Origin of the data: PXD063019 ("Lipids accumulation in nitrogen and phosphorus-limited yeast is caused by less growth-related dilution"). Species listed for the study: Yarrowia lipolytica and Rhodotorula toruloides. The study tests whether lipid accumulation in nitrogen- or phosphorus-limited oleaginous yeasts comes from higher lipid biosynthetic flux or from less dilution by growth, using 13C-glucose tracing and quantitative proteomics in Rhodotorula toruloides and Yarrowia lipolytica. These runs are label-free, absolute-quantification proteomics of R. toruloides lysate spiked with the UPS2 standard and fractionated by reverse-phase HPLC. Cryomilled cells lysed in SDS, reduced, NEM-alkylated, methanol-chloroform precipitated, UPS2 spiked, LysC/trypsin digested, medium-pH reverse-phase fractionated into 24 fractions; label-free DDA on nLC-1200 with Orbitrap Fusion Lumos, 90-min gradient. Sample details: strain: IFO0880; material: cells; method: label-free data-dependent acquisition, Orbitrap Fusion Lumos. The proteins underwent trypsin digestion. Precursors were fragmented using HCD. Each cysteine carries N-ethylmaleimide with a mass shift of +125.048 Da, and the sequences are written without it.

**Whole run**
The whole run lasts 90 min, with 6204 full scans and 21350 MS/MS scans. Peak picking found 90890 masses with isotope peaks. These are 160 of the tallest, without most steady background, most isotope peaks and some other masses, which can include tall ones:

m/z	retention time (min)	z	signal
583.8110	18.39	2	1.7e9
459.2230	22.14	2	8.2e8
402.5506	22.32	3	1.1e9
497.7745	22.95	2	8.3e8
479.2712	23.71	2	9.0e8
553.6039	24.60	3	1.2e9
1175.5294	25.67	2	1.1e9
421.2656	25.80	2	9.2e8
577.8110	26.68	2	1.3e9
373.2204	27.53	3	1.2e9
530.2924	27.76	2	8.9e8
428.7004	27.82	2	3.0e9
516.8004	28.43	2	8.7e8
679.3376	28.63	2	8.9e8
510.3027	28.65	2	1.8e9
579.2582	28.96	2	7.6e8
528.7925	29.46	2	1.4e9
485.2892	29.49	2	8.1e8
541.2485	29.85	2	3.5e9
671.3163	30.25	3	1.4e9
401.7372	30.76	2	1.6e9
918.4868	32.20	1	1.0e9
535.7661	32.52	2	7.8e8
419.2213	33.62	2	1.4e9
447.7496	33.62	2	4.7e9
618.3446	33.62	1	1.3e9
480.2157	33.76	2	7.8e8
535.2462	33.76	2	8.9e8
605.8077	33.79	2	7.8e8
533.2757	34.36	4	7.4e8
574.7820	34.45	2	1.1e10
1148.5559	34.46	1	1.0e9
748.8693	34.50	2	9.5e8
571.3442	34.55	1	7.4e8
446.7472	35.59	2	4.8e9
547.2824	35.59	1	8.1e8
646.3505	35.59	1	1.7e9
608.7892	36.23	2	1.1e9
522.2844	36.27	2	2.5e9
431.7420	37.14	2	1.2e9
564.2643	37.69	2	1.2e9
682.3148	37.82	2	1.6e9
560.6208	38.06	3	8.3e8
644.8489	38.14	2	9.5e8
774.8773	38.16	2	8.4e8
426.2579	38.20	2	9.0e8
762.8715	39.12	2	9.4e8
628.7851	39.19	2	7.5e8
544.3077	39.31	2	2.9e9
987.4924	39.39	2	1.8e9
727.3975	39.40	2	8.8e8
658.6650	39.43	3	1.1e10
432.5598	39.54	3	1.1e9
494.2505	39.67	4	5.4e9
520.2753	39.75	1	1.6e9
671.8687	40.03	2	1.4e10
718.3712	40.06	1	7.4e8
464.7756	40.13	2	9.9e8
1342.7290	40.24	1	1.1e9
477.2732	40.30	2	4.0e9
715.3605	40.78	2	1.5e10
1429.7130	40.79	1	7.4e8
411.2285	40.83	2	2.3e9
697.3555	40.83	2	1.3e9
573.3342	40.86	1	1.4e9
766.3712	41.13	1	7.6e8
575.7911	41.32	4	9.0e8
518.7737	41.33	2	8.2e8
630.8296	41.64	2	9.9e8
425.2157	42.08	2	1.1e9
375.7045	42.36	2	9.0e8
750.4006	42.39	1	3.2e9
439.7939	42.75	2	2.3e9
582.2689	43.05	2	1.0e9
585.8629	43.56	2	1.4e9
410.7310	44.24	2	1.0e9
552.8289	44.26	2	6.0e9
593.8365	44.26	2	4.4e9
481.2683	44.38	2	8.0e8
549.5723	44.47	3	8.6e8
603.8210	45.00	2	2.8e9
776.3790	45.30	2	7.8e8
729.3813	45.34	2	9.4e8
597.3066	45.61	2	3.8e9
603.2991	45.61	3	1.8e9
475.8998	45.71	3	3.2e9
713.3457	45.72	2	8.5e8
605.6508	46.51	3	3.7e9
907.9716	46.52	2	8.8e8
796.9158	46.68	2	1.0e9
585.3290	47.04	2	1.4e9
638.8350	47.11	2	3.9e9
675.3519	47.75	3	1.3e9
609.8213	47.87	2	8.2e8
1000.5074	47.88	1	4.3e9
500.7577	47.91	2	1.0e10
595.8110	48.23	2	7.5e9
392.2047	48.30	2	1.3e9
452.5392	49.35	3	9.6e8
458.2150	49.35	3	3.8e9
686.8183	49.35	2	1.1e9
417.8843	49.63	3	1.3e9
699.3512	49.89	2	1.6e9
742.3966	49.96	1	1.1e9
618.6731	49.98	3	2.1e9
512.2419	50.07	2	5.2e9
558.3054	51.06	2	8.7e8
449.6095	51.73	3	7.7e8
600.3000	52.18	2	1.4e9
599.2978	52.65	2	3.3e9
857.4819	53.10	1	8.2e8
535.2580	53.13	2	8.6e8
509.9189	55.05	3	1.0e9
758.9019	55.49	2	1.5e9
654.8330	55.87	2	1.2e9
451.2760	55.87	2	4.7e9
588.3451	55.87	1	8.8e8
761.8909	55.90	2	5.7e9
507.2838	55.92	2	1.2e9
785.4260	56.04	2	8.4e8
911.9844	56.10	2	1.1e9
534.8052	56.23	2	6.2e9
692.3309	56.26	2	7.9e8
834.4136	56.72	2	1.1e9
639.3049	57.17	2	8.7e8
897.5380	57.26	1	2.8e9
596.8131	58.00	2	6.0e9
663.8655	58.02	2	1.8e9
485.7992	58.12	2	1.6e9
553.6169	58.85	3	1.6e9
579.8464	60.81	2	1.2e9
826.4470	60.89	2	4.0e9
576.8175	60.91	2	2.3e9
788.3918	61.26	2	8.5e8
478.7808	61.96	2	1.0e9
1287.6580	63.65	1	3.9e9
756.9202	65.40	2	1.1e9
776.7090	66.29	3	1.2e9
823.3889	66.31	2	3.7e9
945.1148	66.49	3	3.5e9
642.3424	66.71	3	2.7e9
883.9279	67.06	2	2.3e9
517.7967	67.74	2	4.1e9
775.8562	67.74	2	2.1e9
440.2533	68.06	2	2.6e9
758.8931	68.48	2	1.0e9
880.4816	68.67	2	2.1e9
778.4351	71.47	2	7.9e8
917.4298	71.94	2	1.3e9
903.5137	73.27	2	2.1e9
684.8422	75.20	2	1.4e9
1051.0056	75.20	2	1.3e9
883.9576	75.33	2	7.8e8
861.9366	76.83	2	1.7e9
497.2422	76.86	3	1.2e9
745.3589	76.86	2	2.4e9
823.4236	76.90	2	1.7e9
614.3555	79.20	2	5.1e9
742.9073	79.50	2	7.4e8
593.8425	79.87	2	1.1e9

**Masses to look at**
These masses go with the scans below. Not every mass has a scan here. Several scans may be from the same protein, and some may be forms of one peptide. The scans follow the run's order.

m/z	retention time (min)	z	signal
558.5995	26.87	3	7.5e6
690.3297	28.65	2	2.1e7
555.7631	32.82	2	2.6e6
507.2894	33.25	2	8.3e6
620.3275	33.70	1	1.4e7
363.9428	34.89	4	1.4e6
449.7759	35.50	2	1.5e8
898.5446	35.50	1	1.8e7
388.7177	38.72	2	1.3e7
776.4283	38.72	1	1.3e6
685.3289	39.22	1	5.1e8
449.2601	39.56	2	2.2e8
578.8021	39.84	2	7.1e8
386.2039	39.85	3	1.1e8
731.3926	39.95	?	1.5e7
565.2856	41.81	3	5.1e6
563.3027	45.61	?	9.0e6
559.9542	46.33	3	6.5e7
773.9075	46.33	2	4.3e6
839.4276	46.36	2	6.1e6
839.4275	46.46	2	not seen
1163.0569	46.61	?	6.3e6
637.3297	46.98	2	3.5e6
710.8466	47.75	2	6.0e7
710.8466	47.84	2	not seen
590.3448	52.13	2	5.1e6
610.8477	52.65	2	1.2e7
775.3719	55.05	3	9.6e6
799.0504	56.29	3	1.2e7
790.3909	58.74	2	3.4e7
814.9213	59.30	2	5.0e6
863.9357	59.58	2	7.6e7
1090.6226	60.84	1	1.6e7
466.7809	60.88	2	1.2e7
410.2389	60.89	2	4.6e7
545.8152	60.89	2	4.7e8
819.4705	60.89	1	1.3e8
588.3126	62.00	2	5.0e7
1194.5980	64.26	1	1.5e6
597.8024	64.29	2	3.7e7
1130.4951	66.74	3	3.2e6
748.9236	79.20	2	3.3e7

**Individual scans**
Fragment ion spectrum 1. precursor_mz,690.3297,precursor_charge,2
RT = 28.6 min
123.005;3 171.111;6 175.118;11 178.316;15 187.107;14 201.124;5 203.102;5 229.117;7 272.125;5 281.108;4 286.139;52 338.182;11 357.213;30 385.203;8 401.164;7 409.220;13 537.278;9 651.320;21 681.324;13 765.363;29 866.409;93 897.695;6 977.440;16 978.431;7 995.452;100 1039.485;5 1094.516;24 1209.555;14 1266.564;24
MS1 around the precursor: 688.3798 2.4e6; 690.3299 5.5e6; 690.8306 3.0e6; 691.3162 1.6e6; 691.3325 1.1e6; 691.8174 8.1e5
Peak labels:
175.118,y(1) +R
338.182,y(2) +Y
409.220,y(3) +A
537.278,y(4) +Q
651.320,y(5) +N
765.363,y(6) +N
866.409,y(7) +T
995.452,y(8) +E
1094.516,y(9) +V
1209.555,y(10) +D
1266.564,y(11) +G
171.111,b(2) +LG
286.139,b(3) +D
385.203,b(4) +V
977.440,y(8)-H2O
978.431,y(8)-NH3
357.213,a(4)
681.324,parent-H2O(2+)
201.124,int VE-CO
229.117,int VE
272.125,int GDV
401.164,int GDVE
Likeliest peptide: LGDVETNNQAYR
How sure: confident, 99%

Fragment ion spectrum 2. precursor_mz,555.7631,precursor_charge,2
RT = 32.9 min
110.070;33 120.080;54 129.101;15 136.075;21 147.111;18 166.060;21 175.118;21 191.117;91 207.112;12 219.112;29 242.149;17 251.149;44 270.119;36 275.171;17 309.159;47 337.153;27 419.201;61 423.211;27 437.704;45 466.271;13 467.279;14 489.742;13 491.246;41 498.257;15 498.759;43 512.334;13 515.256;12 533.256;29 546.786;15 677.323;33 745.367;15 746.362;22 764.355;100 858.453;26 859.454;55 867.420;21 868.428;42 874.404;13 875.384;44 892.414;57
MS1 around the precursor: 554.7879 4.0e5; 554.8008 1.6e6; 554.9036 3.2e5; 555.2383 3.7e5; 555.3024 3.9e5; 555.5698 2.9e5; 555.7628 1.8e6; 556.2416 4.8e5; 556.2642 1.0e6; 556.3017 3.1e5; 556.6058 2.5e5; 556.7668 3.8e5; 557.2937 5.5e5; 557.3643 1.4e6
Peak labels:
147.111,y(1) +K
275.171,y(2) +Q
491.246,y(4) +SE
677.323,y(5) +W
764.355,y(6) +S
892.414,y(7) +Q
219.112,b(2) +AF
129.101,y(1)-H2O
874.404,y(7)-H2O
875.384,y(7)-NH3
437.704,y(7)-H2O(2+)
191.117,a(2)
120.080,F immonium
Likeliest peptide: AFQSWSEQK
How sure: confident, 99%

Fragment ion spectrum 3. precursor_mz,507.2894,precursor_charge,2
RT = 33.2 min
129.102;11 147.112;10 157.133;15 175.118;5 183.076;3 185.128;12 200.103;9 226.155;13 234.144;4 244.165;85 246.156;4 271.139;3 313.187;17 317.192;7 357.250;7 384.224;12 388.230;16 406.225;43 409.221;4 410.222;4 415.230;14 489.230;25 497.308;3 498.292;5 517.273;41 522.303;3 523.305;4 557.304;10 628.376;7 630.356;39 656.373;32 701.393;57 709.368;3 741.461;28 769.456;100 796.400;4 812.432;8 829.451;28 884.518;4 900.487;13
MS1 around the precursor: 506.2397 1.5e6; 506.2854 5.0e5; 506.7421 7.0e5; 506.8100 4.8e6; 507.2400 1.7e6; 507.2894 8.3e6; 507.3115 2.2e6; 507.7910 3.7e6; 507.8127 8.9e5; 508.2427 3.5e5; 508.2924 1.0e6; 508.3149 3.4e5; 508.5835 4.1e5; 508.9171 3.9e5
Peak labels:
175.118,y(1) +R
246.156,y(2) +A
317.192,y(3) +A
388.230,y(4) +A
517.273,y(5) +E
630.356,y(6) +I
701.393,y(7) +A
829.451,y(8) +Q
415.230,y(8)(2+)
900.487,y(9) +A
185.128,b(2) +LA
313.187,b(3) +Q
384.224,b(4) +A
497.308,b(5) +I
812.432,y(8)-NH3
406.225,y(8)-H2O(2+)
157.133,a(2)
200.103,int AQ
271.139,int AQA
Likeliest peptide: LAQAIEAAAR
How sure: confident, 99%

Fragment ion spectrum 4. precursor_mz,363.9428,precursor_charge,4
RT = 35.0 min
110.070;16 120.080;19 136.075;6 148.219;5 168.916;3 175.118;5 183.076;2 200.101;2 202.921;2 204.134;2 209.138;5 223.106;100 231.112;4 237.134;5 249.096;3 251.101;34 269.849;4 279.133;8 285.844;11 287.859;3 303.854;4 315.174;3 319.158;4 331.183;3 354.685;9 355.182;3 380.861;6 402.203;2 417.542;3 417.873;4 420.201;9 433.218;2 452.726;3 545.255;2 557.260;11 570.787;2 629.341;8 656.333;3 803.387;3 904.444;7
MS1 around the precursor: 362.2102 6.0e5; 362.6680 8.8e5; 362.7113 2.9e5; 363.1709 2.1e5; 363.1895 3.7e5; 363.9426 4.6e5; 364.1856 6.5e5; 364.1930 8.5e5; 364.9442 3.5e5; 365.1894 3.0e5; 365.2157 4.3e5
Peak labels:
175.118,y(1) +R
420.201,y(3) +MN
557.260,y(4) +H
279.133,y(4)(2+)
656.333,y(5) +V
803.387,y(6) +F
402.203,y(6)(2+)
904.444,y(7) +T
452.726,y(7)(2+)
570.787,y(9)(2+) +HV
380.861,y(9)(3+)
433.218,b(4)-NH3
110.070,H immonium
120.080,F immonium
Likeliest peptide: LAQHVTFVHMNR
How sure: confident, 99%

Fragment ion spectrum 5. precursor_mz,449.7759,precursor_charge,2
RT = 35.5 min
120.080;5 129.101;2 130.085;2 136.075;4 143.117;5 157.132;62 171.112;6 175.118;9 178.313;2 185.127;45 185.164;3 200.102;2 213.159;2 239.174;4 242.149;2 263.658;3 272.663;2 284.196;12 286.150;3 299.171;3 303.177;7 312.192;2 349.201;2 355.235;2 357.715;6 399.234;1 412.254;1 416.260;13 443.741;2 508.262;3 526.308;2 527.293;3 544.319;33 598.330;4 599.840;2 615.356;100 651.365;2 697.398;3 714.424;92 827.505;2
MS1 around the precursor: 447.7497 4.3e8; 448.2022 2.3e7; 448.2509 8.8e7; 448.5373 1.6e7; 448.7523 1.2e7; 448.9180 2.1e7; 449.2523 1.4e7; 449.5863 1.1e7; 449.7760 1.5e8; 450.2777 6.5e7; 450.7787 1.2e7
Peak labels:
175.118,y(1) +R
303.177,y(2) +Q
416.260,y(3) +I
544.319,y(4) +Q
272.663,y(4)(2+)
615.356,y(5) +A
714.424,y(6) +V
357.715,y(6)(2+)
827.505,y(7) +L
185.127,b(2) +AL
284.196,b(3) +V
355.235,b(4) +A
286.150,y(2)-NH3
399.234,y(3)-NH3
526.308,y(4)-H2O
527.293,y(4)-NH3
598.330,y(5)-NH3
697.398,y(6)-NH3
349.201,y(6)-NH3(2+)
157.132,a(2)
143.117,int VA-CO
171.112,int VA
185.164,int LV-CO
200.102,int AQ
213.159,int LV
242.149,int QI
299.171,int VAQ
412.254,int LVAQ
Likeliest peptide: ALVAQIQR
How sure: confident, 99%

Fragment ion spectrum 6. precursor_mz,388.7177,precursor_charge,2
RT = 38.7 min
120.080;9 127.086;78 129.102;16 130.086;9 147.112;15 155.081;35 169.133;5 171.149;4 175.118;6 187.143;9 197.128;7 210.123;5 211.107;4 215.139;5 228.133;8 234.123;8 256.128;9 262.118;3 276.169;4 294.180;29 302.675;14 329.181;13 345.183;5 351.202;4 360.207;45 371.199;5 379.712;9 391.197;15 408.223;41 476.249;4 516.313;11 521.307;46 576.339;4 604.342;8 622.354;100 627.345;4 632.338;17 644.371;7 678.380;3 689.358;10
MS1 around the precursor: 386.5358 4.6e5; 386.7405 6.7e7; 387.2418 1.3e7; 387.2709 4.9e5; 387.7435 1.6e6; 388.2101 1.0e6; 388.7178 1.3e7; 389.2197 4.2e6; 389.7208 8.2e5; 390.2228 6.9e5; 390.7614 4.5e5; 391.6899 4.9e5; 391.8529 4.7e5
Peak labels:
147.112,y(1) +K
294.180,y(2) +F
408.223,y(3) +N
521.307,y(4) +L
622.354,y(5) +T
360.207,y(6)(2+) +P
155.081,b(2) +GP
256.128,b(3) +T
129.102,y(1)-H2O
130.086,y(1)-NH3
276.169,y(2)-H2O
391.197,y(3)-NH3
604.342,y(5)-H2O
302.675,y(5)-H2O(2+)
351.202,b(4)-H2O
127.086,a(2)
228.133,a(3)
379.712,parent-H2O(2+)
187.143,int TL-CO
197.128,int TL-H2O
215.139,int TL
234.123,int NF-CO
262.118,int NF
329.181,int TLN
476.249,int TLNF
120.080,F immonium
Likeliest peptide: GPTLNFK
How sure: confident, 99%

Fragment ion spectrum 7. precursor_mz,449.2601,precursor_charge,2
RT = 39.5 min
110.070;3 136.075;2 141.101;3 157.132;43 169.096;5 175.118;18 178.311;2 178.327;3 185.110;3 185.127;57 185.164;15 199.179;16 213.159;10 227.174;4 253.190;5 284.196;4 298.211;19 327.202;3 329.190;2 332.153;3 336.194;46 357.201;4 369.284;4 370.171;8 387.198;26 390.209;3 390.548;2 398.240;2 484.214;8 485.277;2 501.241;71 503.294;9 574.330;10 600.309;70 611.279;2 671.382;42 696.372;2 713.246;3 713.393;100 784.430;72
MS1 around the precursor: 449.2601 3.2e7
Peak labels:
175.118,y(1) +R
387.198,y(3) +PD
501.241,y(4) +N
600.309,y(5) +V
713.393,y(6) +L
357.201,y(6)(2+)
784.430,y(7) +A
185.127,b(2) +IA
298.211,b(3) +L
370.171,y(3)-NH3
484.214,y(4)-NH3
696.372,y(6)-NH3
157.132,a(2)
185.164,int LV-CO
213.159,int LV
284.196,int ALV
327.202,int LVN
398.240,int ALVN
Likeliest peptide: IALVNPDR
How sure: confident, 99%

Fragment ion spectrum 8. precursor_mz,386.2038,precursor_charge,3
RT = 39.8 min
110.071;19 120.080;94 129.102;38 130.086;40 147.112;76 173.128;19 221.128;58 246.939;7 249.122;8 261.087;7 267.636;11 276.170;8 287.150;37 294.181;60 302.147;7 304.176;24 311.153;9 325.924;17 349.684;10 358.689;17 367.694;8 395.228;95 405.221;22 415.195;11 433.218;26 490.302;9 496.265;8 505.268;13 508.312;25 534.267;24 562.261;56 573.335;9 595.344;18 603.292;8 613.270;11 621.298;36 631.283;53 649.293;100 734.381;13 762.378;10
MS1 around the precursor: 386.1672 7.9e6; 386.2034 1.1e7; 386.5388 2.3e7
Peak labels:
147.112,y(1) +K
294.181,y(2) +F
395.228,y(3) +T
508.312,y(4) +L
595.344,y(5) +S
505.268,y(8)(2+) +REE
304.176,b(2) +FR
433.218,b(3) +E
562.261,b(4) +E
649.293,b(5) +S
762.378,b(6) +L
129.102,y(1)-H2O
130.086,y(1)-NH3
276.170,y(2)-H2O
490.302,y(4)-H2O
496.265,y(8)-H2O(2+)
287.150,b(2)-NH3
631.283,b(5)-H2O
405.221,a(3)
534.267,a(4)
621.298,a(5)
734.381,a(6)
221.128,int TF-CO
249.122,int TF
415.195,int REE
120.080,F immonium
Likeliest peptide: FREESLTFK
How sure: confident, 99%

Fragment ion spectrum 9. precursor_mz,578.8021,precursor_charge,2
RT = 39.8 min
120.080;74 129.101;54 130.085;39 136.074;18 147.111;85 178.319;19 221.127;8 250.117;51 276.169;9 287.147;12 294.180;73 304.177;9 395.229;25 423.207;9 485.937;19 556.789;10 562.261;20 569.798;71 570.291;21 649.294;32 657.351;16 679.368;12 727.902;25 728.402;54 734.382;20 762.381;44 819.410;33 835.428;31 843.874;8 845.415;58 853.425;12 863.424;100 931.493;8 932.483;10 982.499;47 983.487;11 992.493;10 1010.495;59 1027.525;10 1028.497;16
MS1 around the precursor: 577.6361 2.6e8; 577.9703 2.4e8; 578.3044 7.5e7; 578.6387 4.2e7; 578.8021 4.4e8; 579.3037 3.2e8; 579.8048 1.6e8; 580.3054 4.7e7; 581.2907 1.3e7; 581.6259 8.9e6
The same neutral mass as scan 8, at another charge and at about the same time. The peaks in common include that scan's b(2), b(4), b(5), b(6), y(1), y(2) and y(3).
Peak labels:
147.111,y(1) +K
294.180,y(2) +F
395.229,y(3) +T
853.425,y(7)
304.177,b(2) +FR
562.261,b(4) +EE
649.294,b(5) +S
762.381,b(6) +L
863.424,b(7) +T
1010.495,b(8) +F
129.101,y(1)-H2O
130.085,y(1)-NH3
276.169,y(2)-H2O
835.428,y(7)-H2O
287.147,b(2)-NH3
845.415,b(7)-H2O
423.207,b(7)-H2O(2+)
992.493,b(8)-H2O
734.382,a(6)
982.499,a(8)
569.798,parent-H2O(2+)
570.291,parent-NH3(2+)
120.080,F immonium
Likeliest peptide: FREESLTFK
How sure: confident, 99%

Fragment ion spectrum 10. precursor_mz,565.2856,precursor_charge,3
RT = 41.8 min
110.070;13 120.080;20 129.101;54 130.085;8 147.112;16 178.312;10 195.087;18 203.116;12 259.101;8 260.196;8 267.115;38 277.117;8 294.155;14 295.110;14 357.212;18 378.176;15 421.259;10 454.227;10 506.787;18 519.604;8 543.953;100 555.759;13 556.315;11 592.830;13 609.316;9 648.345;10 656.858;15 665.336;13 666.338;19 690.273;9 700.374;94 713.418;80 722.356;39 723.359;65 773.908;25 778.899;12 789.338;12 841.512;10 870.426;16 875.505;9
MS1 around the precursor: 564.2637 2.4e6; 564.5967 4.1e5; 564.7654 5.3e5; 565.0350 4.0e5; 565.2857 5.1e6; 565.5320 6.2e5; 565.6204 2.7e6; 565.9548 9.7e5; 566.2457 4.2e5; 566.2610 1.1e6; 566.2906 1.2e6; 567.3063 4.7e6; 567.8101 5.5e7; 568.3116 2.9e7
Peak labels:
147.112,y(1) +K
260.196,y(2) +I
713.418,y(7)
357.212,y(7)(2+)
841.512,y(8) +K
421.259,y(8)(2+)
592.830,y(11)(2+) +DEV
656.858,y(12)(2+) +Q
700.374,y(13)(2+) +S
773.908,y(14)(2+) +F
295.110,b(2) +M(ox)F
129.101,y(1)-H2O
130.085,y(1)-NH3
648.345,y(12)-NH3(2+)
690.273,b(6)-CH4SO
789.338,b(7)-CH4SO
267.115,a(2)
543.953,parent-CH4SO(3+)
454.227,int PGEAV
120.080,F immonium
Likeliest peptide: M(ox)FSQDEVKPGEAVIK
How sure: confident, 99%

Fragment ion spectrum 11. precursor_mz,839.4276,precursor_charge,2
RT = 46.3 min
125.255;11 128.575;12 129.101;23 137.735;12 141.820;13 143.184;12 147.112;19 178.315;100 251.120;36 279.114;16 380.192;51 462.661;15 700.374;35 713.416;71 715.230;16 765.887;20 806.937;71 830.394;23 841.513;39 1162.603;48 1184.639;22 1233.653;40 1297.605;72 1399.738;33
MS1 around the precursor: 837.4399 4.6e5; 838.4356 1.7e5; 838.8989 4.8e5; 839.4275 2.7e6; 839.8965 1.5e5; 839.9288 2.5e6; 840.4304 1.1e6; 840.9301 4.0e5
Against scan 10, the neutral mass is about 15.99 Da lighter. Recurring here: scan 10's y(1), y(7), y(8) and y(13)(2+). Moved by the same mass: that scan's b(2) to 279.114.
Peak labels:
147.112,y(1) +K
713.416,y(7)
841.513,y(8) +K
1184.639,y(11) +DEV
1399.738,y(13) +SQ
700.374,y(13)(2+)
279.114,b(2) +MF
129.101,y(1)-H2O
251.120,a(2)
Likeliest peptide: MFSQDEVKPGEAVIK
How sure: probable, 90%

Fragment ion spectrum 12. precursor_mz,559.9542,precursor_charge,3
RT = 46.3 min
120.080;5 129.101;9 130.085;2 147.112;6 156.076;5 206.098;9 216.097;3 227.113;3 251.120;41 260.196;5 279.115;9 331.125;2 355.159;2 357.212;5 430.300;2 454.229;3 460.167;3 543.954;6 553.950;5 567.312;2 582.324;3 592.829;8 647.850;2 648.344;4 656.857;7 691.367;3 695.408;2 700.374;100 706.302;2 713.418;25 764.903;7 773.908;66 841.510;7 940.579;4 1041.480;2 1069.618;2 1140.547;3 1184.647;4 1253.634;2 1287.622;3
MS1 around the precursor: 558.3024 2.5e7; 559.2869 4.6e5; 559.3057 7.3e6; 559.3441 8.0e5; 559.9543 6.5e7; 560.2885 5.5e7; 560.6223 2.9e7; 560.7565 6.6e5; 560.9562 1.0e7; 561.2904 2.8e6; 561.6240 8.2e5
The same neutral mass as scan 11, at another charge and at about the same time. Recurring here: that scan's b(2), y(1), y(7), y(8), y(11) and y(13)(2+).
Peak labels:
147.112,y(1) +K
260.196,y(2) +I
430.300,y(4) +AV
713.418,y(7) +PGE
357.212,y(7)(2+)
841.510,y(8) +K
940.579,y(9) +V
1069.618,y(10) +E
1184.647,y(11) +D
592.829,y(11)(2+)
656.857,y(12)(2+) +Q
700.374,y(13)(2+) +S
773.908,y(14)(2+) +F
279.115,b(2) +MF
129.101,y(1)-H2O
130.085,y(1)-NH3
695.408,y(7)-H2O
647.850,y(12)-H2O(2+)
648.344,y(12)-NH3(2+)
691.367,y(13)-H2O(2+)
764.903,y(14)-H2O(2+)
251.120,a(2)
553.950,parent-H2O(3+)
216.097,int SQ
331.125,int SQD
355.159,int PGEA
454.229,int PGEAV
460.167,int SQDE
567.312,int PGEAVI
120.080,F immonium
Likeliest peptide: MFSQDEVKPGEAVIK
How sure: confident, 99%

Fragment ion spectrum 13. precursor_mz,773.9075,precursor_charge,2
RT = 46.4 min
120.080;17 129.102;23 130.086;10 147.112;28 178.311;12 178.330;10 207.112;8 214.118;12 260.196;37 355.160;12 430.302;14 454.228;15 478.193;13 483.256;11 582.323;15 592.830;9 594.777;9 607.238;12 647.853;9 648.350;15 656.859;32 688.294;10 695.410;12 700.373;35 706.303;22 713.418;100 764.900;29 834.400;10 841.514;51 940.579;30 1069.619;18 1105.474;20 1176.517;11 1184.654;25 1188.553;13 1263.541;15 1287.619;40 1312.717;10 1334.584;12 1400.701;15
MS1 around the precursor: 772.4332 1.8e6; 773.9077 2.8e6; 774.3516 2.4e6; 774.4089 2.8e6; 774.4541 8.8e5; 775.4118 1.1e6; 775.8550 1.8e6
Compared with scan 11, this peptide measures about 131.04 Da lighter. The two peak together, so the shorter may have broken off the longer in the ion source. Shared peaks include scan 11's y(1), y(7), y(8), y(11) and y(13)(2+).
Peak labels:
147.112,y(1) +K
260.196,y(2) +I
430.302,y(4) +AV
713.418,y(7) +PGE
841.514,y(8) +K
940.579,y(9) +V
1069.619,y(10) +E
1184.654,y(11) +D
592.830,y(11)(2+)
1312.717,y(12) +Q
656.859,y(12)(2+)
700.373,y(13)(2+) +S
478.193,b(4)
607.238,b(5) +E
706.303,b(6) +V
834.400,b(7) +K
1188.553,b(11)
594.777,b(11)(2+)
1287.619,b(12) +V
1400.701,b(13) +I
129.102,y(1)-H2O
130.086,y(1)-NH3
695.410,y(7)-H2O
647.853,y(12)-H2O(2+)
648.350,y(12)-NH3(2+)
688.294,b(6)-H2O
207.112,a(2)
764.900,parent-H2O(2+)
355.160,int PGEA
454.228,int PGEAV
120.080,F immonium
Likeliest peptide: FSQDEVKPGEAVIK
How sure: confident, 99%

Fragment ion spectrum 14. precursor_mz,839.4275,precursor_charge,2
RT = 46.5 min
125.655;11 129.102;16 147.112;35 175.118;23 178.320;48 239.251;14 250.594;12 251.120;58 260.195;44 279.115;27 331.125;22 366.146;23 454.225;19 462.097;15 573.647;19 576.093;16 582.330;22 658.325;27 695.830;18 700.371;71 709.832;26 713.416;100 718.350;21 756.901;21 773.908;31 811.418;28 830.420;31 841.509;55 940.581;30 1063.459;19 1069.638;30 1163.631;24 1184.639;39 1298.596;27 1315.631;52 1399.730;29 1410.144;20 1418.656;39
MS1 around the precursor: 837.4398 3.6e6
Same precursor as scan 11 and at about the same time. Recurring here: scan 11's b(2), y(1), y(7), y(8), y(11), y(13) and y(13)(2+).
Peak labels:
147.112,y(1) +K
260.195,y(2) +I
713.416,y(7)
841.509,y(8) +K
940.581,y(9) +V
1184.639,y(11) +DE
1399.730,y(13) +SQ
700.371,y(13)(2+)
773.908,y(14)(2+) +F
279.115,b(2) +MF
366.146,b(3) +S
1418.656,b(13)
709.832,b(13)(2+)
129.102,y(1)-H2O
251.120,a(2)
830.420,parent-H2O(2+)
331.125,int SQD
454.225,int PGEAV
Likeliest peptide: MFSQDEVKPGEAVIK
How sure: confident, 99%

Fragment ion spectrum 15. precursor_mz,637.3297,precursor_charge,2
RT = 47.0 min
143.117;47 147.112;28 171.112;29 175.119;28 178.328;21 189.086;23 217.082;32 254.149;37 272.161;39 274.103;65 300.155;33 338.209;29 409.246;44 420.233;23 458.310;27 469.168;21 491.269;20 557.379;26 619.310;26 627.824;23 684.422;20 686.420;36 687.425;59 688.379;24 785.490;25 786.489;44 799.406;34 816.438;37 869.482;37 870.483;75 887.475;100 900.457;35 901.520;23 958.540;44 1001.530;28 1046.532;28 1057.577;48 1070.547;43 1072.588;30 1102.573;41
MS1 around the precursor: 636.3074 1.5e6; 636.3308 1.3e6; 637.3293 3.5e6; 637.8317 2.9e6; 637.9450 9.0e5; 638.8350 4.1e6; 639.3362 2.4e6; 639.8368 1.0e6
Peak labels:
147.112,y(1) +K
688.379,y(6)
816.438,y(7) +Q
887.475,y(8) +A
1057.577,y(10) +GL
217.082,b(2) +SE
274.103,b(3) +G
799.406,y(7)-NH3
189.086,a(2)
300.155,int EGL
Likeliest peptide: SEGLAQQWGAVK
How sure: confident, 99%

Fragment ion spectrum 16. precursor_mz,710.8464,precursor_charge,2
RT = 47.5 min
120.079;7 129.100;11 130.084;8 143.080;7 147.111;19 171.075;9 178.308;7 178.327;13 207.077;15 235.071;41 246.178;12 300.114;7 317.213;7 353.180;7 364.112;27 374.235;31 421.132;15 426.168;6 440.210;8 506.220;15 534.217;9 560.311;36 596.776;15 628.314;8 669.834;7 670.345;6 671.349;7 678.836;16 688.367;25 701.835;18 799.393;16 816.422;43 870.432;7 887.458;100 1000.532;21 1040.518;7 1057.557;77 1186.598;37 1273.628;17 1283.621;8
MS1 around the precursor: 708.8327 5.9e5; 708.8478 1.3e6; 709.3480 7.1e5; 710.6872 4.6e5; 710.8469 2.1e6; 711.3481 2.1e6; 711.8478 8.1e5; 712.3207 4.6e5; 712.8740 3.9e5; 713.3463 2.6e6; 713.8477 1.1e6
Relative to scan 15, the neutral mass is about 147.03 Da heavier. Recurring here: that scan's y(1), y(6), y(7), y(8) and y(10). Moved by the same mass: scan 15's b(2) to 364.112 (b(3) here), b(3) to 421.132 (b(4) here).
Peak labels:
147.111,y(1) +K
246.178,y(2) +V
317.213,y(3) +A
374.235,y(4) +G
560.311,y(5) +W
688.367,y(6) +Q
816.422,y(7) +Q
887.458,y(8) +A
1057.557,y(10) +GL
1186.598,y(11) +E
1273.628,y(12) +S
235.071,b(2) +M(ox)S
364.112,b(3) +E
421.132,b(4) +G
534.217,b(5) +L
129.100,y(1)-H2O
130.084,y(1)-NH3
799.393,y(7)-NH3
870.432,y(8)-NH3
628.314,y(12)-H2O(2+)
171.075,b(2)-CH4SO
300.114,b(3)-CH4SO
207.077,a(2)
506.220,a(5)
678.836,parent-CH4SO(2+)
701.835,parent-H2O(2+)
Likeliest peptide: M(ox)SEGLAQQWGAVK
How sure: confident, 99%

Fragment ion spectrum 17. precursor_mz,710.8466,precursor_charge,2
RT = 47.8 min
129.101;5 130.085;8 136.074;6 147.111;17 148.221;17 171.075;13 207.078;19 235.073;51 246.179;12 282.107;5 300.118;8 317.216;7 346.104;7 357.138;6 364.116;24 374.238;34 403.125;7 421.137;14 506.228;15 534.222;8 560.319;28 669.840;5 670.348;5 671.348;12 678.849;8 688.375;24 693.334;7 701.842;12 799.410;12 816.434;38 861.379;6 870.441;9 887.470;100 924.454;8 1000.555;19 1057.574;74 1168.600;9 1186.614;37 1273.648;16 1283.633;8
Same precursor as scan 16 and at about the same time. The peaks in common include scan 16's y(4), y(5), y(6), y(7), y(8), y(10), y(11) and y(12).
Peak labels:
147.111,y(1) +K
246.179,y(2) +V
317.216,y(3) +A
374.238,y(4) +G
560.319,y(5) +W
688.375,y(6) +Q
816.434,y(7) +Q
887.470,y(8) +A
1000.555,y(9) +L
1057.574,y(10) +G
1186.614,y(11) +E
1273.648,y(12) +S
235.073,b(2) +M(ox)S
364.116,b(3) +E
421.137,b(4) +G
534.222,b(5) +L
861.379,b(8) +AQQ
129.101,y(1)-H2O
130.085,y(1)-NH3
671.348,y(6)-NH3
799.410,y(7)-NH3
870.441,y(8)-NH3
1168.600,y(11)-H2O
171.075,b(2)-CH4SO
300.118,b(3)-CH4SO
346.104,b(3)-H2O
357.138,b(4)-CH4SO
403.125,b(4)-H2O
207.078,a(2)
506.228,a(5)
678.849,parent-CH4SO(2+)
701.842,parent-H2O(2+)
Likeliest peptide: M(ox)SEGLAQQWGAVK
How sure: confident, 99%

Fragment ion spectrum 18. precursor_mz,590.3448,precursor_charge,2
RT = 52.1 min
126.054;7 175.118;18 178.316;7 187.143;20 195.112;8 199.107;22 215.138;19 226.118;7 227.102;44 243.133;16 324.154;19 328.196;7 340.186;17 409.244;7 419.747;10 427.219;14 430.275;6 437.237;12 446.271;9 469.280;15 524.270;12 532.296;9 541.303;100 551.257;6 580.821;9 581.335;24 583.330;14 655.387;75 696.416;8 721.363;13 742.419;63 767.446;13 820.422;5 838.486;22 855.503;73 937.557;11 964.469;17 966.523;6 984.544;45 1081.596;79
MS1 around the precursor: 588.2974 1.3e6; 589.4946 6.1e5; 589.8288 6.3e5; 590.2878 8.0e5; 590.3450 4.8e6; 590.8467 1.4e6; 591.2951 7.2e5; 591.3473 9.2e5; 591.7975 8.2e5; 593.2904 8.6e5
Peak labels:
175.118,y(1) +R
446.271,y(4) +SAL
583.330,y(5) +H
696.416,y(6) +L
767.446,y(7) +A
838.486,y(8) +A
419.747,y(8)(2+)
937.557,y(9) +V
469.280,y(9)(2+)
243.133,b(2) +EL
215.138,a(2)
581.335,parent-H2O(2+)
Likeliest peptide: ELVAALHSALR
How sure: confident, 99%

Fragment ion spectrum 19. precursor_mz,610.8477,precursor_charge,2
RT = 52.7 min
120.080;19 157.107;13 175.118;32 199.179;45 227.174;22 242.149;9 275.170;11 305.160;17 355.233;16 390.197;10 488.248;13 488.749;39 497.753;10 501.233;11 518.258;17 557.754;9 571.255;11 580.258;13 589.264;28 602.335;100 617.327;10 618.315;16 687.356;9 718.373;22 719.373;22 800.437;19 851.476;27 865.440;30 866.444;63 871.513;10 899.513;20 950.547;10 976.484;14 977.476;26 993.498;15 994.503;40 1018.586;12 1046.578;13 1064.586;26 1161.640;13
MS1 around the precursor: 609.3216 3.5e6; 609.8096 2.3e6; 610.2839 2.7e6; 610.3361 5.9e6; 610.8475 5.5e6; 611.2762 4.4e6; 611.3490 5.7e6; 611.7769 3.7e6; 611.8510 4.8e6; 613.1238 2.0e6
Peak labels:
175.118,y(1) +R
851.476,y(7)
950.547,y(8) +V
1064.586,y(9) +N
687.356,b(6)
800.437,b(7) +L
899.513,b(8) +V
1046.578,b(9) +F
157.107,y(1)-H2O
305.160,y(2)-NH3
871.513,a(8)
1018.586,a(9)
602.335,parent-NH3(2+)
120.080,F immonium
Likeliest peptide: RNVPYGLVFR
How sure: confident, 99%
Probable co-eluting peptide: LLQFTVQDQK/2 at m/z 610.34, with b(2) 227.174, y(2) 275.170, b(3) 355.233, y(3) 390.197, y(4) 518.258, y(5) 617.327, y(6) 718.373, y(7) 865.440, y(8) 993.498

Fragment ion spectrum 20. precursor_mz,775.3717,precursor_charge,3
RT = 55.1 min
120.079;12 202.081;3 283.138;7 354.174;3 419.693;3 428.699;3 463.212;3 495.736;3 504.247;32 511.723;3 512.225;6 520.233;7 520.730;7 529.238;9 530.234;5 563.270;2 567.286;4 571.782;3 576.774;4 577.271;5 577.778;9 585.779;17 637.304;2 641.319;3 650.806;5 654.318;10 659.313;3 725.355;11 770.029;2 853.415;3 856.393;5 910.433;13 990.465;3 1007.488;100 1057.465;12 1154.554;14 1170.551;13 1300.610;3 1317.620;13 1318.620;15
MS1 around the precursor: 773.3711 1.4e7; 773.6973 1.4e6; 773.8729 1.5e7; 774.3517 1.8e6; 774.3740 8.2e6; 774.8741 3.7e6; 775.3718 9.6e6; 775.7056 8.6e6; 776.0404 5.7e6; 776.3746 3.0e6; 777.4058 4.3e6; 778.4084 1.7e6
Peak labels:
567.286,y(5)
654.318,y(6) +S
725.355,y(7) +A
853.415,y(8) +Q
910.433,y(9) +G
1007.488,y(10) +P
504.247,y(10)(2+)
1154.554,y(11) +F
577.778,y(11)(2+)
530.234,b(5)
856.393,b(8) +PTQ
428.699,b(8)(2+)
1057.465,b(10) +SN
529.238,b(10)(2+)
1170.551,b(11) +L
585.779,b(11)(2+)
1317.620,b(12) +F
659.313,b(12)(2+)
354.174,y(7)-H2O(2+)
990.465,y(10)-NH3
495.736,y(10)-NH3(2+)
512.225,b(5)-H2O
419.693,b(8)-H2O(2+)
463.212,b(9)-H2O(2+)
520.233,b(10)-H2O(2+)
576.774,b(11)-H2O(2+)
577.271,b(11)-NH3(2+)
202.081,int SN
283.138,int PGQ
641.319,int PTQSNL
120.079,F immonium
520.730,b(10)-H2O(2+) isotope
1318.620,b(12) isotope
Likeliest peptide: FSHSAPTQSNLFPGQASSAFSR
How sure: probable, 90%

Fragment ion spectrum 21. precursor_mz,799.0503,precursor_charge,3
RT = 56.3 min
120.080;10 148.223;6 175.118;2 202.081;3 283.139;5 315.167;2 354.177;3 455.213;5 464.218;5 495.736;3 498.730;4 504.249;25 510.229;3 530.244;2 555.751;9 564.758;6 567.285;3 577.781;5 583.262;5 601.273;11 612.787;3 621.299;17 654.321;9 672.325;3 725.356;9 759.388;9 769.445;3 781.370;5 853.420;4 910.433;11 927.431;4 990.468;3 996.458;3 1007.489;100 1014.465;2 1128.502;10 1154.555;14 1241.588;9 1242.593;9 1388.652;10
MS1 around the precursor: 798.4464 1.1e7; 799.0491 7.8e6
Compared with scan 20, the neutral mass is about 71.04 Da heavier. Recurring here: scan 20's y(6), y(7), y(8), y(9), y(10), y(10)(2+), y(11) and y(11)(2+). Moved by the same mass, divided by the ion's charge: scan 20's b(5) to 601.273 (b(6) here), b(8) to 927.431 (b(9) here), b(8)(2+) to 464.218 (b(9)(2+) here), b(10) to 1128.502 (b(11) here), b(10)(2+) to 564.758 (b(11)(2+) here).
Peak labels:
175.118,y(1) +R
567.285,y(5)
654.321,y(6) +S
725.356,y(7) +A
853.420,y(8) +Q
910.433,y(9) +G
1007.489,y(10) +P
504.249,y(10)(2+)
1154.555,y(11) +F
577.781,y(11)(2+)
601.273,b(6)
927.431,b(9) +PTQ
464.218,b(9)(2+)
1014.465,b(10) +S
1128.502,b(11) +N
564.758,b(11)(2+)
1241.588,b(12) +L
621.299,b(12)(2+)
1388.652,b(13) +F
354.177,y(7)-H2O(2+)
990.468,y(10)-NH3
495.736,y(10)-NH3(2+)
583.262,b(6)-H2O
781.370,b(8)-H2O
455.213,b(9)-H2O(2+)
996.458,b(10)-H2O
498.730,b(10)-H2O(2+)
555.751,b(11)-H2O(2+)
612.787,b(12)-NH3(2+)
202.081,int SN
283.139,int PGQ
315.167,int SNL
120.080,F immonium
1242.593,b(12) isotope
Likeliest peptide: AFSHSAPTQSNLFPGQASSAFSR
How sure: confident, 99%

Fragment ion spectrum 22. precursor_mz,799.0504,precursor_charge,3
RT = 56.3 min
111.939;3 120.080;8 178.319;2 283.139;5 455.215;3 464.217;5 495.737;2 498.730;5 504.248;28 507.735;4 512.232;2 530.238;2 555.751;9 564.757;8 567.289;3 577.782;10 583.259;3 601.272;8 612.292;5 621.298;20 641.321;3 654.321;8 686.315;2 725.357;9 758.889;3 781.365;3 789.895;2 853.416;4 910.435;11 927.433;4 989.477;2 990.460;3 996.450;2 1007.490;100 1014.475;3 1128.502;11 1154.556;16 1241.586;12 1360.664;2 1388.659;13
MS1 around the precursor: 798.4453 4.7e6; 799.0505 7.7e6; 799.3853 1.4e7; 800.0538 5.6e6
The same precursor as scan 21 and at about the same time. Recurring here: that scan's y(6), y(7), y(8), y(9), y(10), y(10)(2+), y(11) and y(11)(2+).
Peak labels:
567.289,y(5)
654.321,y(6) +S
725.357,y(7) +A
853.416,y(8) +Q
910.435,y(9) +G
1007.490,y(10) +P
504.248,y(10)(2+)
1154.556,y(11) +F
577.782,y(11)(2+)
530.238,b(5)
601.272,b(6) +A
927.433,b(9) +PTQ
464.217,b(9)(2+)
507.735,b(10)(2+) +S
1128.502,b(11) +N
564.757,b(11)(2+)
1241.586,b(12) +L
621.298,b(12)(2+)
1388.659,b(13) +F
989.477,y(10)-H2O
990.460,y(10)-NH3
495.737,y(10)-NH3(2+)
583.259,b(6)-H2O
781.365,b(8)-H2O
455.215,b(9)-H2O(2+)
996.450,b(10)-H2O
498.730,b(10)-H2O(2+)
555.751,b(11)-H2O(2+)
612.292,b(12)-H2O(2+)
686.315,b(13)-NH3(2+)
1360.664,a(13)
283.139,int PGQ
641.321,int PTQSNL
120.080,F immonium
Likeliest peptide: AFSHSAPTQSNLFPGQASSAFSR
How sure: confident, 99%

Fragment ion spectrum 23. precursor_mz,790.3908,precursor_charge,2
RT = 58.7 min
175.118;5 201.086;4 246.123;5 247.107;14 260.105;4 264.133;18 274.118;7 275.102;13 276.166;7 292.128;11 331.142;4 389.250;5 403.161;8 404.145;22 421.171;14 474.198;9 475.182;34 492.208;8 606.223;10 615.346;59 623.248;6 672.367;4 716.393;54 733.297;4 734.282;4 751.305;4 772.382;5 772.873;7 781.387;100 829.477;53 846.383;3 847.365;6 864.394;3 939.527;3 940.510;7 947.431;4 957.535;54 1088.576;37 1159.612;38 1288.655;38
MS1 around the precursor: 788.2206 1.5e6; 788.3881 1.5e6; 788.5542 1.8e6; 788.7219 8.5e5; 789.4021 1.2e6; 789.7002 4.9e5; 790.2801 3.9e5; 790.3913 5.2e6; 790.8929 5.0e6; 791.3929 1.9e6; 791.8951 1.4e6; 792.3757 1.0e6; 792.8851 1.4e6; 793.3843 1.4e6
Peak labels:
175.118,y(1) +R
276.166,y(2) +T
389.250,y(3) +I
615.346,y(5) +PE
716.393,y(6) +T
829.477,y(7) +L
957.535,y(8) +Q
1088.576,y(9) +M
1159.612,y(10) +A
1288.655,y(11) +E
292.128,b(2) +QY
421.171,b(3) +E
492.208,b(4) +A
623.248,b(5) +M
751.305,b(6) +Q
864.394,b(7) +L
939.527,y(8)-H2O
940.510,y(8)-NH3
274.118,b(2)-H2O
275.102,b(2)-NH3
403.161,b(3)-H2O
404.145,b(3)-NH3
474.198,b(4)-H2O
475.182,b(4)-NH3
606.223,b(5)-NH3
733.297,b(6)-H2O
734.282,b(6)-NH3
846.383,b(7)-H2O
847.365,b(7)-NH3
947.431,b(8)-H2O
264.133,a(2)
781.387,parent-H2O(2+)
201.086,int EA
260.105,int MQ
331.142,int AMQ
Likeliest peptide: QYEAMQLTPEITR
How sure: confident, 99%

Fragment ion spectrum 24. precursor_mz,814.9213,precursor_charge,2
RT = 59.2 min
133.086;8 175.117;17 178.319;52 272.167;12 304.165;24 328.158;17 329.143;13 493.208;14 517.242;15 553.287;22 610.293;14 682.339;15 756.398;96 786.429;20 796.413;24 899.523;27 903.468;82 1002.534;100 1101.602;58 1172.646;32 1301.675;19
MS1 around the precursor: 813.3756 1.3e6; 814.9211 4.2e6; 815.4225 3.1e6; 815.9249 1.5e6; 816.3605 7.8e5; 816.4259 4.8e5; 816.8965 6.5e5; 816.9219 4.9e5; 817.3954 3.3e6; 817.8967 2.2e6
Peak labels:
175.117,y(1) +R
756.398,y(8)
903.468,y(9) +F
1002.534,y(10) +V
1101.602,y(11) +V
1172.646,y(12) +A
1301.675,y(13) +E
328.158,b(3) +AQQ
610.293,b(6)-NH3
329.143,int QEA
Likeliest peptide: AQQEAVVFPGAAGIDR
How sure: probable, 90%

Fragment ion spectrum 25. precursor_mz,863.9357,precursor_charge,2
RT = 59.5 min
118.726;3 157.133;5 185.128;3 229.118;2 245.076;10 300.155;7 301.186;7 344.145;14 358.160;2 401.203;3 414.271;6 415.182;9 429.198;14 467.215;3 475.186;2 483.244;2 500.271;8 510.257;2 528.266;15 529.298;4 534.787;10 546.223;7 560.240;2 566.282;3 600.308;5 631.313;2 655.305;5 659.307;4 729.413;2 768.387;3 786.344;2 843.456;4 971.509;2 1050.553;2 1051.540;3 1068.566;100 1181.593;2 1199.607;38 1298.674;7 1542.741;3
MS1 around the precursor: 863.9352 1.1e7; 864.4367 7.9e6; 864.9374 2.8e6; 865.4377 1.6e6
Peak labels:
301.186,y(3) +GPK
414.271,y(4) +I
529.298,y(5) +D
729.413,y(7) +TV
843.456,y(8) +N
971.509,y(9) +Q
1068.566,y(10) +P
534.787,y(10)(2+)
1199.607,y(11) +M
600.308,y(11)(2+)
1298.674,y(12) +V
1542.741,y(14) +DE
185.128,b(2) +AI
300.155,b(3) +D
429.198,b(4) +E
528.266,b(5) +V
659.307,b(6) +M
1050.553,y(10)-H2O
1051.540,y(10)-NH3
1181.593,y(11)-H2O
510.257,b(5)-H2O
157.133,a(2)
401.203,a(4)
500.271,a(5)
631.313,a(6)
229.118,int ID
245.076,int DE
344.145,int DEV
358.160,int IDE
475.186,int DEVM
655.305,int PQNTVD
Likeliest peptide: AIDEVMPQNTVDIGPK
How sure: confident, 99%

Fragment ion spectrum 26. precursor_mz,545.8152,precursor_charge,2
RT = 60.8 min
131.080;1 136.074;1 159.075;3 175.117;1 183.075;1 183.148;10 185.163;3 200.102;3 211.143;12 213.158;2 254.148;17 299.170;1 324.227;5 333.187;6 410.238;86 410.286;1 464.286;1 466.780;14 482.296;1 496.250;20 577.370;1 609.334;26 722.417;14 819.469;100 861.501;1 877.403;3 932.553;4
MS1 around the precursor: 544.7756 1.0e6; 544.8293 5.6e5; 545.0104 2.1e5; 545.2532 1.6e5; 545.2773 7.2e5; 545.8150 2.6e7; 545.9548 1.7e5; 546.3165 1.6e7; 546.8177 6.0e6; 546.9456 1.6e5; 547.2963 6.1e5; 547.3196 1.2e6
Peak labels:
175.117,y(1) +R
333.187,y(3) +GT
496.250,y(4) +Y
609.334,y(5) +I
722.417,y(6) +L
819.469,y(7) +P
410.238,y(7)(2+)
932.553,y(8) +L
466.780,y(8)(2+)
159.075,b(2) +AS
482.296,b(5) +LPL
254.148,b(3)-H2O
464.286,b(5)-H2O
577.370,b(6)-H2O
131.080,a(2)
183.148,int LP-CO
211.143,int LP
324.227,int LPL
136.074,Y immonium
Likeliest peptide: ASLPLIYGTR
How sure: confident, 99%

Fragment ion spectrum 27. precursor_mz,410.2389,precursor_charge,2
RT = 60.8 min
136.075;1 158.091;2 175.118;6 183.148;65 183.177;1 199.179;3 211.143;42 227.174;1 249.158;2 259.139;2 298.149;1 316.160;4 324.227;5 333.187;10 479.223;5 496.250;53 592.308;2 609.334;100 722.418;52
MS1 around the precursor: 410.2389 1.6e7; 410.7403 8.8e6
Compared with scan 26, the neutral mass is about 271.15 Da lighter. The two peak together, so the shorter may have broken off the longer in the ion source. Shared peaks include scan 26's y(1), y(3), y(4), y(5) and y(6). Shifted by that mass: scan 26's b(5) to 211.143 (b(2) here).
Peak labels:
175.118,y(1) +R
333.187,y(3) +GT
496.250,y(4) +Y
609.334,y(5) +I
722.418,y(6) +L
211.143,b(2) +PL
324.227,b(3) +I
158.091,y(1)-NH3
259.139,y(2)-NH3
316.160,y(3)-NH3
479.223,y(4)-NH3
592.308,y(5)-NH3
183.148,a(2)
199.179,int LI-CO
227.174,int LI
136.075,Y immonium
Likeliest peptide: PLIYGTR
How sure: confident, 99%

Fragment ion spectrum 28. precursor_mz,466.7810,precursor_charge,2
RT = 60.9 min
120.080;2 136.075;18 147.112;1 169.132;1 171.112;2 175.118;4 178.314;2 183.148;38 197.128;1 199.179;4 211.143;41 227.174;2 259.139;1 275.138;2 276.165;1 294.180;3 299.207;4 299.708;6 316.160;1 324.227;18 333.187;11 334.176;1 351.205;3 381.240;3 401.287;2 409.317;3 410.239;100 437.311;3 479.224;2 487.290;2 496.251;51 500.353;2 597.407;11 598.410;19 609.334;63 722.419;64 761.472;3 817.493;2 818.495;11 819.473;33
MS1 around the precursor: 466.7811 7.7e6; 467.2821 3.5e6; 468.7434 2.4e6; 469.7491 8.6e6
Against scan 27, this peptide measures about 113.08 Da heavier. The two peak together, so the shorter may have broken off the longer in the ion source. Shared peaks include that scan's y(1), y(3), y(4), y(5) and y(6). Moved by the same mass: that scan's b(2) to 324.227 (b(3) here), b(3) to 437.311 (b(4) here).
Peak labels:
175.118,y(1) +R
276.165,y(2) +T
333.187,y(3) +G
496.251,y(4) +Y
609.334,y(5) +I
722.419,y(6) +L
819.473,y(7) +P
410.239,y(7)(2+)
211.143,b(2) +LP
324.227,b(3) +L
437.311,b(4) +I
259.139,y(2)-NH3
316.160,y(3)-NH3
479.224,y(4)-NH3
183.148,a(2)
409.317,a(4)
199.179,int LI-CO
227.174,int LI
334.176,int IYG
487.290,int PLIY
136.075,Y immonium
Likeliest peptide: LPLIYGTR
How sure: confident, 99%

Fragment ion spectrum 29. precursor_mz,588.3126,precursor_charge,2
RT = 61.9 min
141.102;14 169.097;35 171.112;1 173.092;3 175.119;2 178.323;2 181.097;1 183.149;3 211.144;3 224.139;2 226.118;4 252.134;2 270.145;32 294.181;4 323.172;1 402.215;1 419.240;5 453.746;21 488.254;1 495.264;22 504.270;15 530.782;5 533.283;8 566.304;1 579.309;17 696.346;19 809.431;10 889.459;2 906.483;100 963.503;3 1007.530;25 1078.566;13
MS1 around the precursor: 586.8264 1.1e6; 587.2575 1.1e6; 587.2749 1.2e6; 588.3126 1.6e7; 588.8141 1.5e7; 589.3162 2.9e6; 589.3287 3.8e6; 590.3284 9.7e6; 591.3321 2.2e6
Peak labels:
175.119,y(1) +R
419.240,y(3) +PF
533.283,y(4) +N
696.346,y(5) +Y
809.431,y(6) +L
906.483,y(7) +P
453.746,y(7)(2+)
1007.530,y(8) +T
504.270,y(8)(2+)
1078.566,y(9) +A
169.097,b(2) +PA
270.145,b(3) +T
402.215,y(3)-NH3
889.459,y(7)-NH3
495.264,y(8)-H2O(2+)
530.782,y(9)-H2O(2+)
252.134,b(3)-H2O
141.102,a(2)
579.309,parent-H2O(2+)
173.092,int AT
183.149,int PL-CO
211.144,int PL
488.254,int PLYN
Likeliest peptide: PATPLYNPFR
How sure: confident, 99%

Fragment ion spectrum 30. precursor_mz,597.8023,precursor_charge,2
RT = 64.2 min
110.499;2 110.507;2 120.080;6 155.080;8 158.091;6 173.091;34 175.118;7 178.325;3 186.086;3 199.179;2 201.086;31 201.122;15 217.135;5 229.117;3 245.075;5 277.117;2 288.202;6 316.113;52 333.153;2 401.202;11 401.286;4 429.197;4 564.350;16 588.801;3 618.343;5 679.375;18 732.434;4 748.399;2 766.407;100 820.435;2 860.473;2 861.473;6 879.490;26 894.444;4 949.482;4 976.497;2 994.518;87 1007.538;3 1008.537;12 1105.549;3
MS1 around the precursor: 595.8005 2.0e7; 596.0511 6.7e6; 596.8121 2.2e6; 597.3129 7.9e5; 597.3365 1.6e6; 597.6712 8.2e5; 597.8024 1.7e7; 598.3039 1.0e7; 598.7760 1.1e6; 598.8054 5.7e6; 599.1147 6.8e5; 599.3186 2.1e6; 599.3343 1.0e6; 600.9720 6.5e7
Peak labels:
175.118,y(1) +R
288.202,y(2) +L
401.286,y(3) +I
564.350,y(4) +Y
679.375,y(5) +D
766.407,y(6) +S
879.490,y(7) +I
994.518,y(8) +D
201.086,b(2) +AE
316.113,b(3) +D
429.197,b(4) +I
158.091,y(1)-NH3
748.399,y(6)-H2O
861.473,y(7)-H2O
976.497,y(8)-H2O
1105.549,y(9)-H2O
173.091,a(2)
401.202,a(4)
588.801,parent-H2O(2+)
201.122,int IS
229.117,int DI
245.075,int ED
Likeliest peptide: AEDISDYILR
How sure: confident, 99%

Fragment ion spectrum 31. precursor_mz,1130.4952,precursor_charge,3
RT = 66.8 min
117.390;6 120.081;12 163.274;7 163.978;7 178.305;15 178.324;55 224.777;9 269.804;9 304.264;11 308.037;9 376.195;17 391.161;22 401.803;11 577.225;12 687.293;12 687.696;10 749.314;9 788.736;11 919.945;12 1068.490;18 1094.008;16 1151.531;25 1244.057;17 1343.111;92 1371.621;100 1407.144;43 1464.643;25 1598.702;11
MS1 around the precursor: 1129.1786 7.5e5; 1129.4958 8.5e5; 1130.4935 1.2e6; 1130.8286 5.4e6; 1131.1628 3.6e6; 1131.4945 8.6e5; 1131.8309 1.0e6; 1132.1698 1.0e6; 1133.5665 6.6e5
Peak labels:
376.195,y(4)
1151.531,y(11)
1598.702,y(16)
1094.008,y(22)(2+)
1244.057,y(25)(2+) +NAD
1343.111,y(27)(2+) +PT
1371.621,y(28)(2+) +G
1407.144,y(29)(2+) +A
1464.643,y(30)(2+) +D
391.161,b(4)
577.225,b(6) +AD
120.081,F immonium
Likeliest peptide: DAFGADAGPTNADTVESTASTASTATHFGFDGSGR
How sure: probable, 90%

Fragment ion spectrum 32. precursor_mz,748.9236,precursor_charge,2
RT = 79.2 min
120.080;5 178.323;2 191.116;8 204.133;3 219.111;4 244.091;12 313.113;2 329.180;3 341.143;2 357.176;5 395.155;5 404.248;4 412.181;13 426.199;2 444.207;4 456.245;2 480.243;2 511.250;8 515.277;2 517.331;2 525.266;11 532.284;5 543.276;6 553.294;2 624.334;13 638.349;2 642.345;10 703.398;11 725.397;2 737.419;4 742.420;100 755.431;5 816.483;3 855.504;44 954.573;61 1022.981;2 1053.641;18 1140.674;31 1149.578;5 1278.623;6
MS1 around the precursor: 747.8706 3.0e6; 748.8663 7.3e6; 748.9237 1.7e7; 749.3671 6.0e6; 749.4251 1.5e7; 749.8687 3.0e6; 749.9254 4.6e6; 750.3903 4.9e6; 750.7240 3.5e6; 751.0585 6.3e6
Peak labels:
532.284,y(6)
742.420,y(8) +PI
855.504,y(9) +I
954.573,y(10) +V
1053.641,y(11) +V
1140.674,y(12) +S
244.091,b(3) +GDA
357.176,b(4) +L
444.207,b(5) +S
543.276,b(6) +V
642.345,b(7) +V
755.431,b(8) +I
725.397,y(8)-NH3
426.199,b(5)-H2O
525.266,b(6)-H2O
624.334,b(7)-H2O
737.419,b(8)-H2O
329.180,a(4)
Likeliest peptide: GDALSVVIPIGGVGSR
How sure: probable, 90%

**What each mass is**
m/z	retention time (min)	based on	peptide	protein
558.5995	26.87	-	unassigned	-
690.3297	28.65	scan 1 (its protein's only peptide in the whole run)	LGDVETNNQAYR	BY PROTMAP: gi|472585840|gb|EMS23382.1| Haloacid dehalogenase-like hydrolase [Rhodosporidium toruloides NP11] gi|647395766|emb|CDR37451.1| RHTO0S02e15016g1_1 [Rhodosporidium toruloides] (A0A0K3CA59) (rests on one peptide)
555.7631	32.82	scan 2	AFQSWSEQK	BY PROTMAP: gi|342321297|gb|EGU13231.1| putative Transporter [Rhodotorula glutinis ATCC 204091] (A0A0K3CJN8)
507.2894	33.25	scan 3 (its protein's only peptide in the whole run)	LAQAIEAAAR	Armadillo-type fold (A0A0K3CJL9) (rests on one peptide)
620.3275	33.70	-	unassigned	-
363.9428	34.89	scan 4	LAQHVTFVHMNR	DNA replication licensing factor MCM7 (A0A0K3CGA6)
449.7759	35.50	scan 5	ALVAQIQR	DNA replication licensing factor MCM7 (A0A0K3CGA6)
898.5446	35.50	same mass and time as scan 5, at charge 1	ALVAQIQR	DNA replication licensing factor MCM7 (A0A0K3CGA6)
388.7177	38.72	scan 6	GPTLNFK	Brix domain-domain containing protein (A0A2T0AC85)
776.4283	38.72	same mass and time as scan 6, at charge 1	GPTLNFK	Brix domain-domain containing protein (A0A2T0AC85)
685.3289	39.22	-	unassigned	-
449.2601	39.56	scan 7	IALVNPDR	Translation initiation factor RLI1 (A0A061AVU3)
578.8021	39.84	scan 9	FREESLTFK	Translation initiation factor RLI1 (A0A061AVU3)
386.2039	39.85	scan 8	FREESLTFK	Translation initiation factor RLI1 (A0A061AVU3)
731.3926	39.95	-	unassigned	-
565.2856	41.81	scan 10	M(ox)FSQDEVKPGEAVIK	Enoyl reductase (ER) domain-containing protein (A0A2T0AD63)
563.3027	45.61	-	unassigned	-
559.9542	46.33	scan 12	MFSQDEVKPGEAVIK	Enoyl reductase (ER) domain-containing protein (A0A2T0AD63)
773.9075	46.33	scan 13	FSQDEVKPGEAVIK	Enoyl reductase (ER) domain-containing protein (A0A2T0AD63)
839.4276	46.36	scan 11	MFSQDEVKPGEAVIK	Enoyl reductase (ER) domain-containing protein (A0A2T0AD63)
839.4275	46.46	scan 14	MFSQDEVKPGEAVIK	Enoyl reductase (ER) domain-containing protein (A0A2T0AD63)
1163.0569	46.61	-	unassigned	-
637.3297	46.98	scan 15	SEGLAQQWGAVK	RNA polymerase II degradation factor 1 (A0A511K9K8)
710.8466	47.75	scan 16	M(ox)SEGLAQQWGAVK	RNA polymerase II degradation factor 1 (A0A511K9K8)
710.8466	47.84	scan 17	M(ox)SEGLAQQWGAVK	RNA polymerase II degradation factor 1 (A0A511K9K8)
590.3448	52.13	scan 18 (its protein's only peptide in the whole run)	ELVAALHSALR	CDP-diacylglycerol--glycerol-3-phosphate 3-phosphatidyltransferase (A0A2T0AGP1) (rests on one peptide)
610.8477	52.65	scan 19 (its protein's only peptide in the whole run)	RNVPYGLVFR	FGENESH: predicted gene_10.144 protein (A0A0K3CQI0) (rests on one peptide)
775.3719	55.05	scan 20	FSHSAPTQSNLFPGQASSAFSR	RNA polymerase II degradation factor 1 (A0A511K9K8)
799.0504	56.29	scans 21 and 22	AFSHSAPTQSNLFPGQASSAFSR	RNA polymerase II degradation factor 1 (A0A511K9K8)
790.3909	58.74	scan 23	QYEAMQLTPEITR	DNA replication licensing factor MCM7 (A0A0K3CGA6)
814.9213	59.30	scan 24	AQQEAVVFPGAAGIDR	RNA polymerase II degradation factor 1 (A0A511K9K8)
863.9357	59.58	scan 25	AIDEVMPQNTVDIGPK	DNA replication licensing factor MCM7 (A0A0K3CGA6)
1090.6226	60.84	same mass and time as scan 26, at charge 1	ASLPLIYGTR	Small subunit ribosomal protein S2 (A0A511K751)
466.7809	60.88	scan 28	LPLIYGTR	Small subunit ribosomal protein S2 (A0A511K751)
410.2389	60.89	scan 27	PLIYGTR	Small subunit ribosomal protein S2 (A0A511K751)
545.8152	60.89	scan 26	ASLPLIYGTR	Small subunit ribosomal protein S2 (A0A511K751)
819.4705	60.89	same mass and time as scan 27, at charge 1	PLIYGTR	Small subunit ribosomal protein S2 (A0A511K751)
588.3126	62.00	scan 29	PATPLYNPFR	BY PROTMAP: gi|342321297|gb|EGU13231.1| putative Transporter [Rhodotorula glutinis ATCC 204091] (A0A0K3CJN8)
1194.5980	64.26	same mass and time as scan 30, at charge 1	AEDISDYILR	Brix domain-domain containing protein (A0A2T0AC85)
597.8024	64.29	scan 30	AEDISDYILR	Brix domain-domain containing protein (A0A2T0AC85)
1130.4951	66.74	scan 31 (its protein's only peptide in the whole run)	DAFGADAGPTNADTVESTASTASTATHFGFDGSGR	BY PROTMAP: gi|472584387|gb|EMS21981.1| transcription regulator [Rhodosporidium toruloides NP11] gi|647395276|emb|CDR36569.1| RHTO0S02e03906g1_1 [Rhodosporidium toruloides] (A0A0K3CJG5) (rests on one peptide)
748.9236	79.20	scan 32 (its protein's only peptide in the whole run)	GDALSVVIPIGGVGSR	Nucleotide-diphospho-sugar transferase (A0A2S9ZYM5) (rests on one peptide)

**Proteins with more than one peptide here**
- Scans 2 and 29: 2 peptides of BY PROTMAP: gi|342321297|gb|EGU13231.1| putative Transporter [Rhodotorula glutinis ATCC 204091] (FGENESH: predicted gene_9.355, A0A0K3CJN8). These scans cover residues 279-287 and 1114-1123 of its 2200 residues.
- Scans 4, 5, 23 and 25: 4 peptides of DNA replication licensing factor MCM7 (FGENESH: predicted gene_7.214, A0A0K3CGA6). These scans cover residues 96-103, 115-130, 339-351 and 564-575 of its 773 residues.
- Scans 6 and 30: 2 peptides of Brix domain-domain containing protein (AAT19DRAFT_13673, A0A2T0AC85). These scans cover residues 137-143 and 302-311 of its 667 residues.
- Scans 7, 8 and 9: 2 peptides of Translation initiation factor RLI1 (RHTO0S_06e00584g, A0A061AVU3). These scans cover residues 8-15 and 326-334 of its 603 residues.
- Scans 10, 11, 12, 13 and 14: 2 peptides of Enoyl reductase (ER) domain-containing protein (AAT19DRAFT_12971, A0A2T0AD63). These scans cover residues 115-129 of its 442 residues.
- Scans 15, 16, 17, 20, 21, 22 and 24: 5 peptides of RNA polymerase II degradation factor 1 (Rt10032_c02g1048, A0A511K9K8). These scans cover residues 92-104, 466-481 and 562-584 of its 897 residues.
- Scans 26, 27 and 28: 3 peptides of Small subunit ribosomal protein S2 (Rt10032_c01g0186, A0A511K751). These scans cover residues 128-137 of its 748 residues.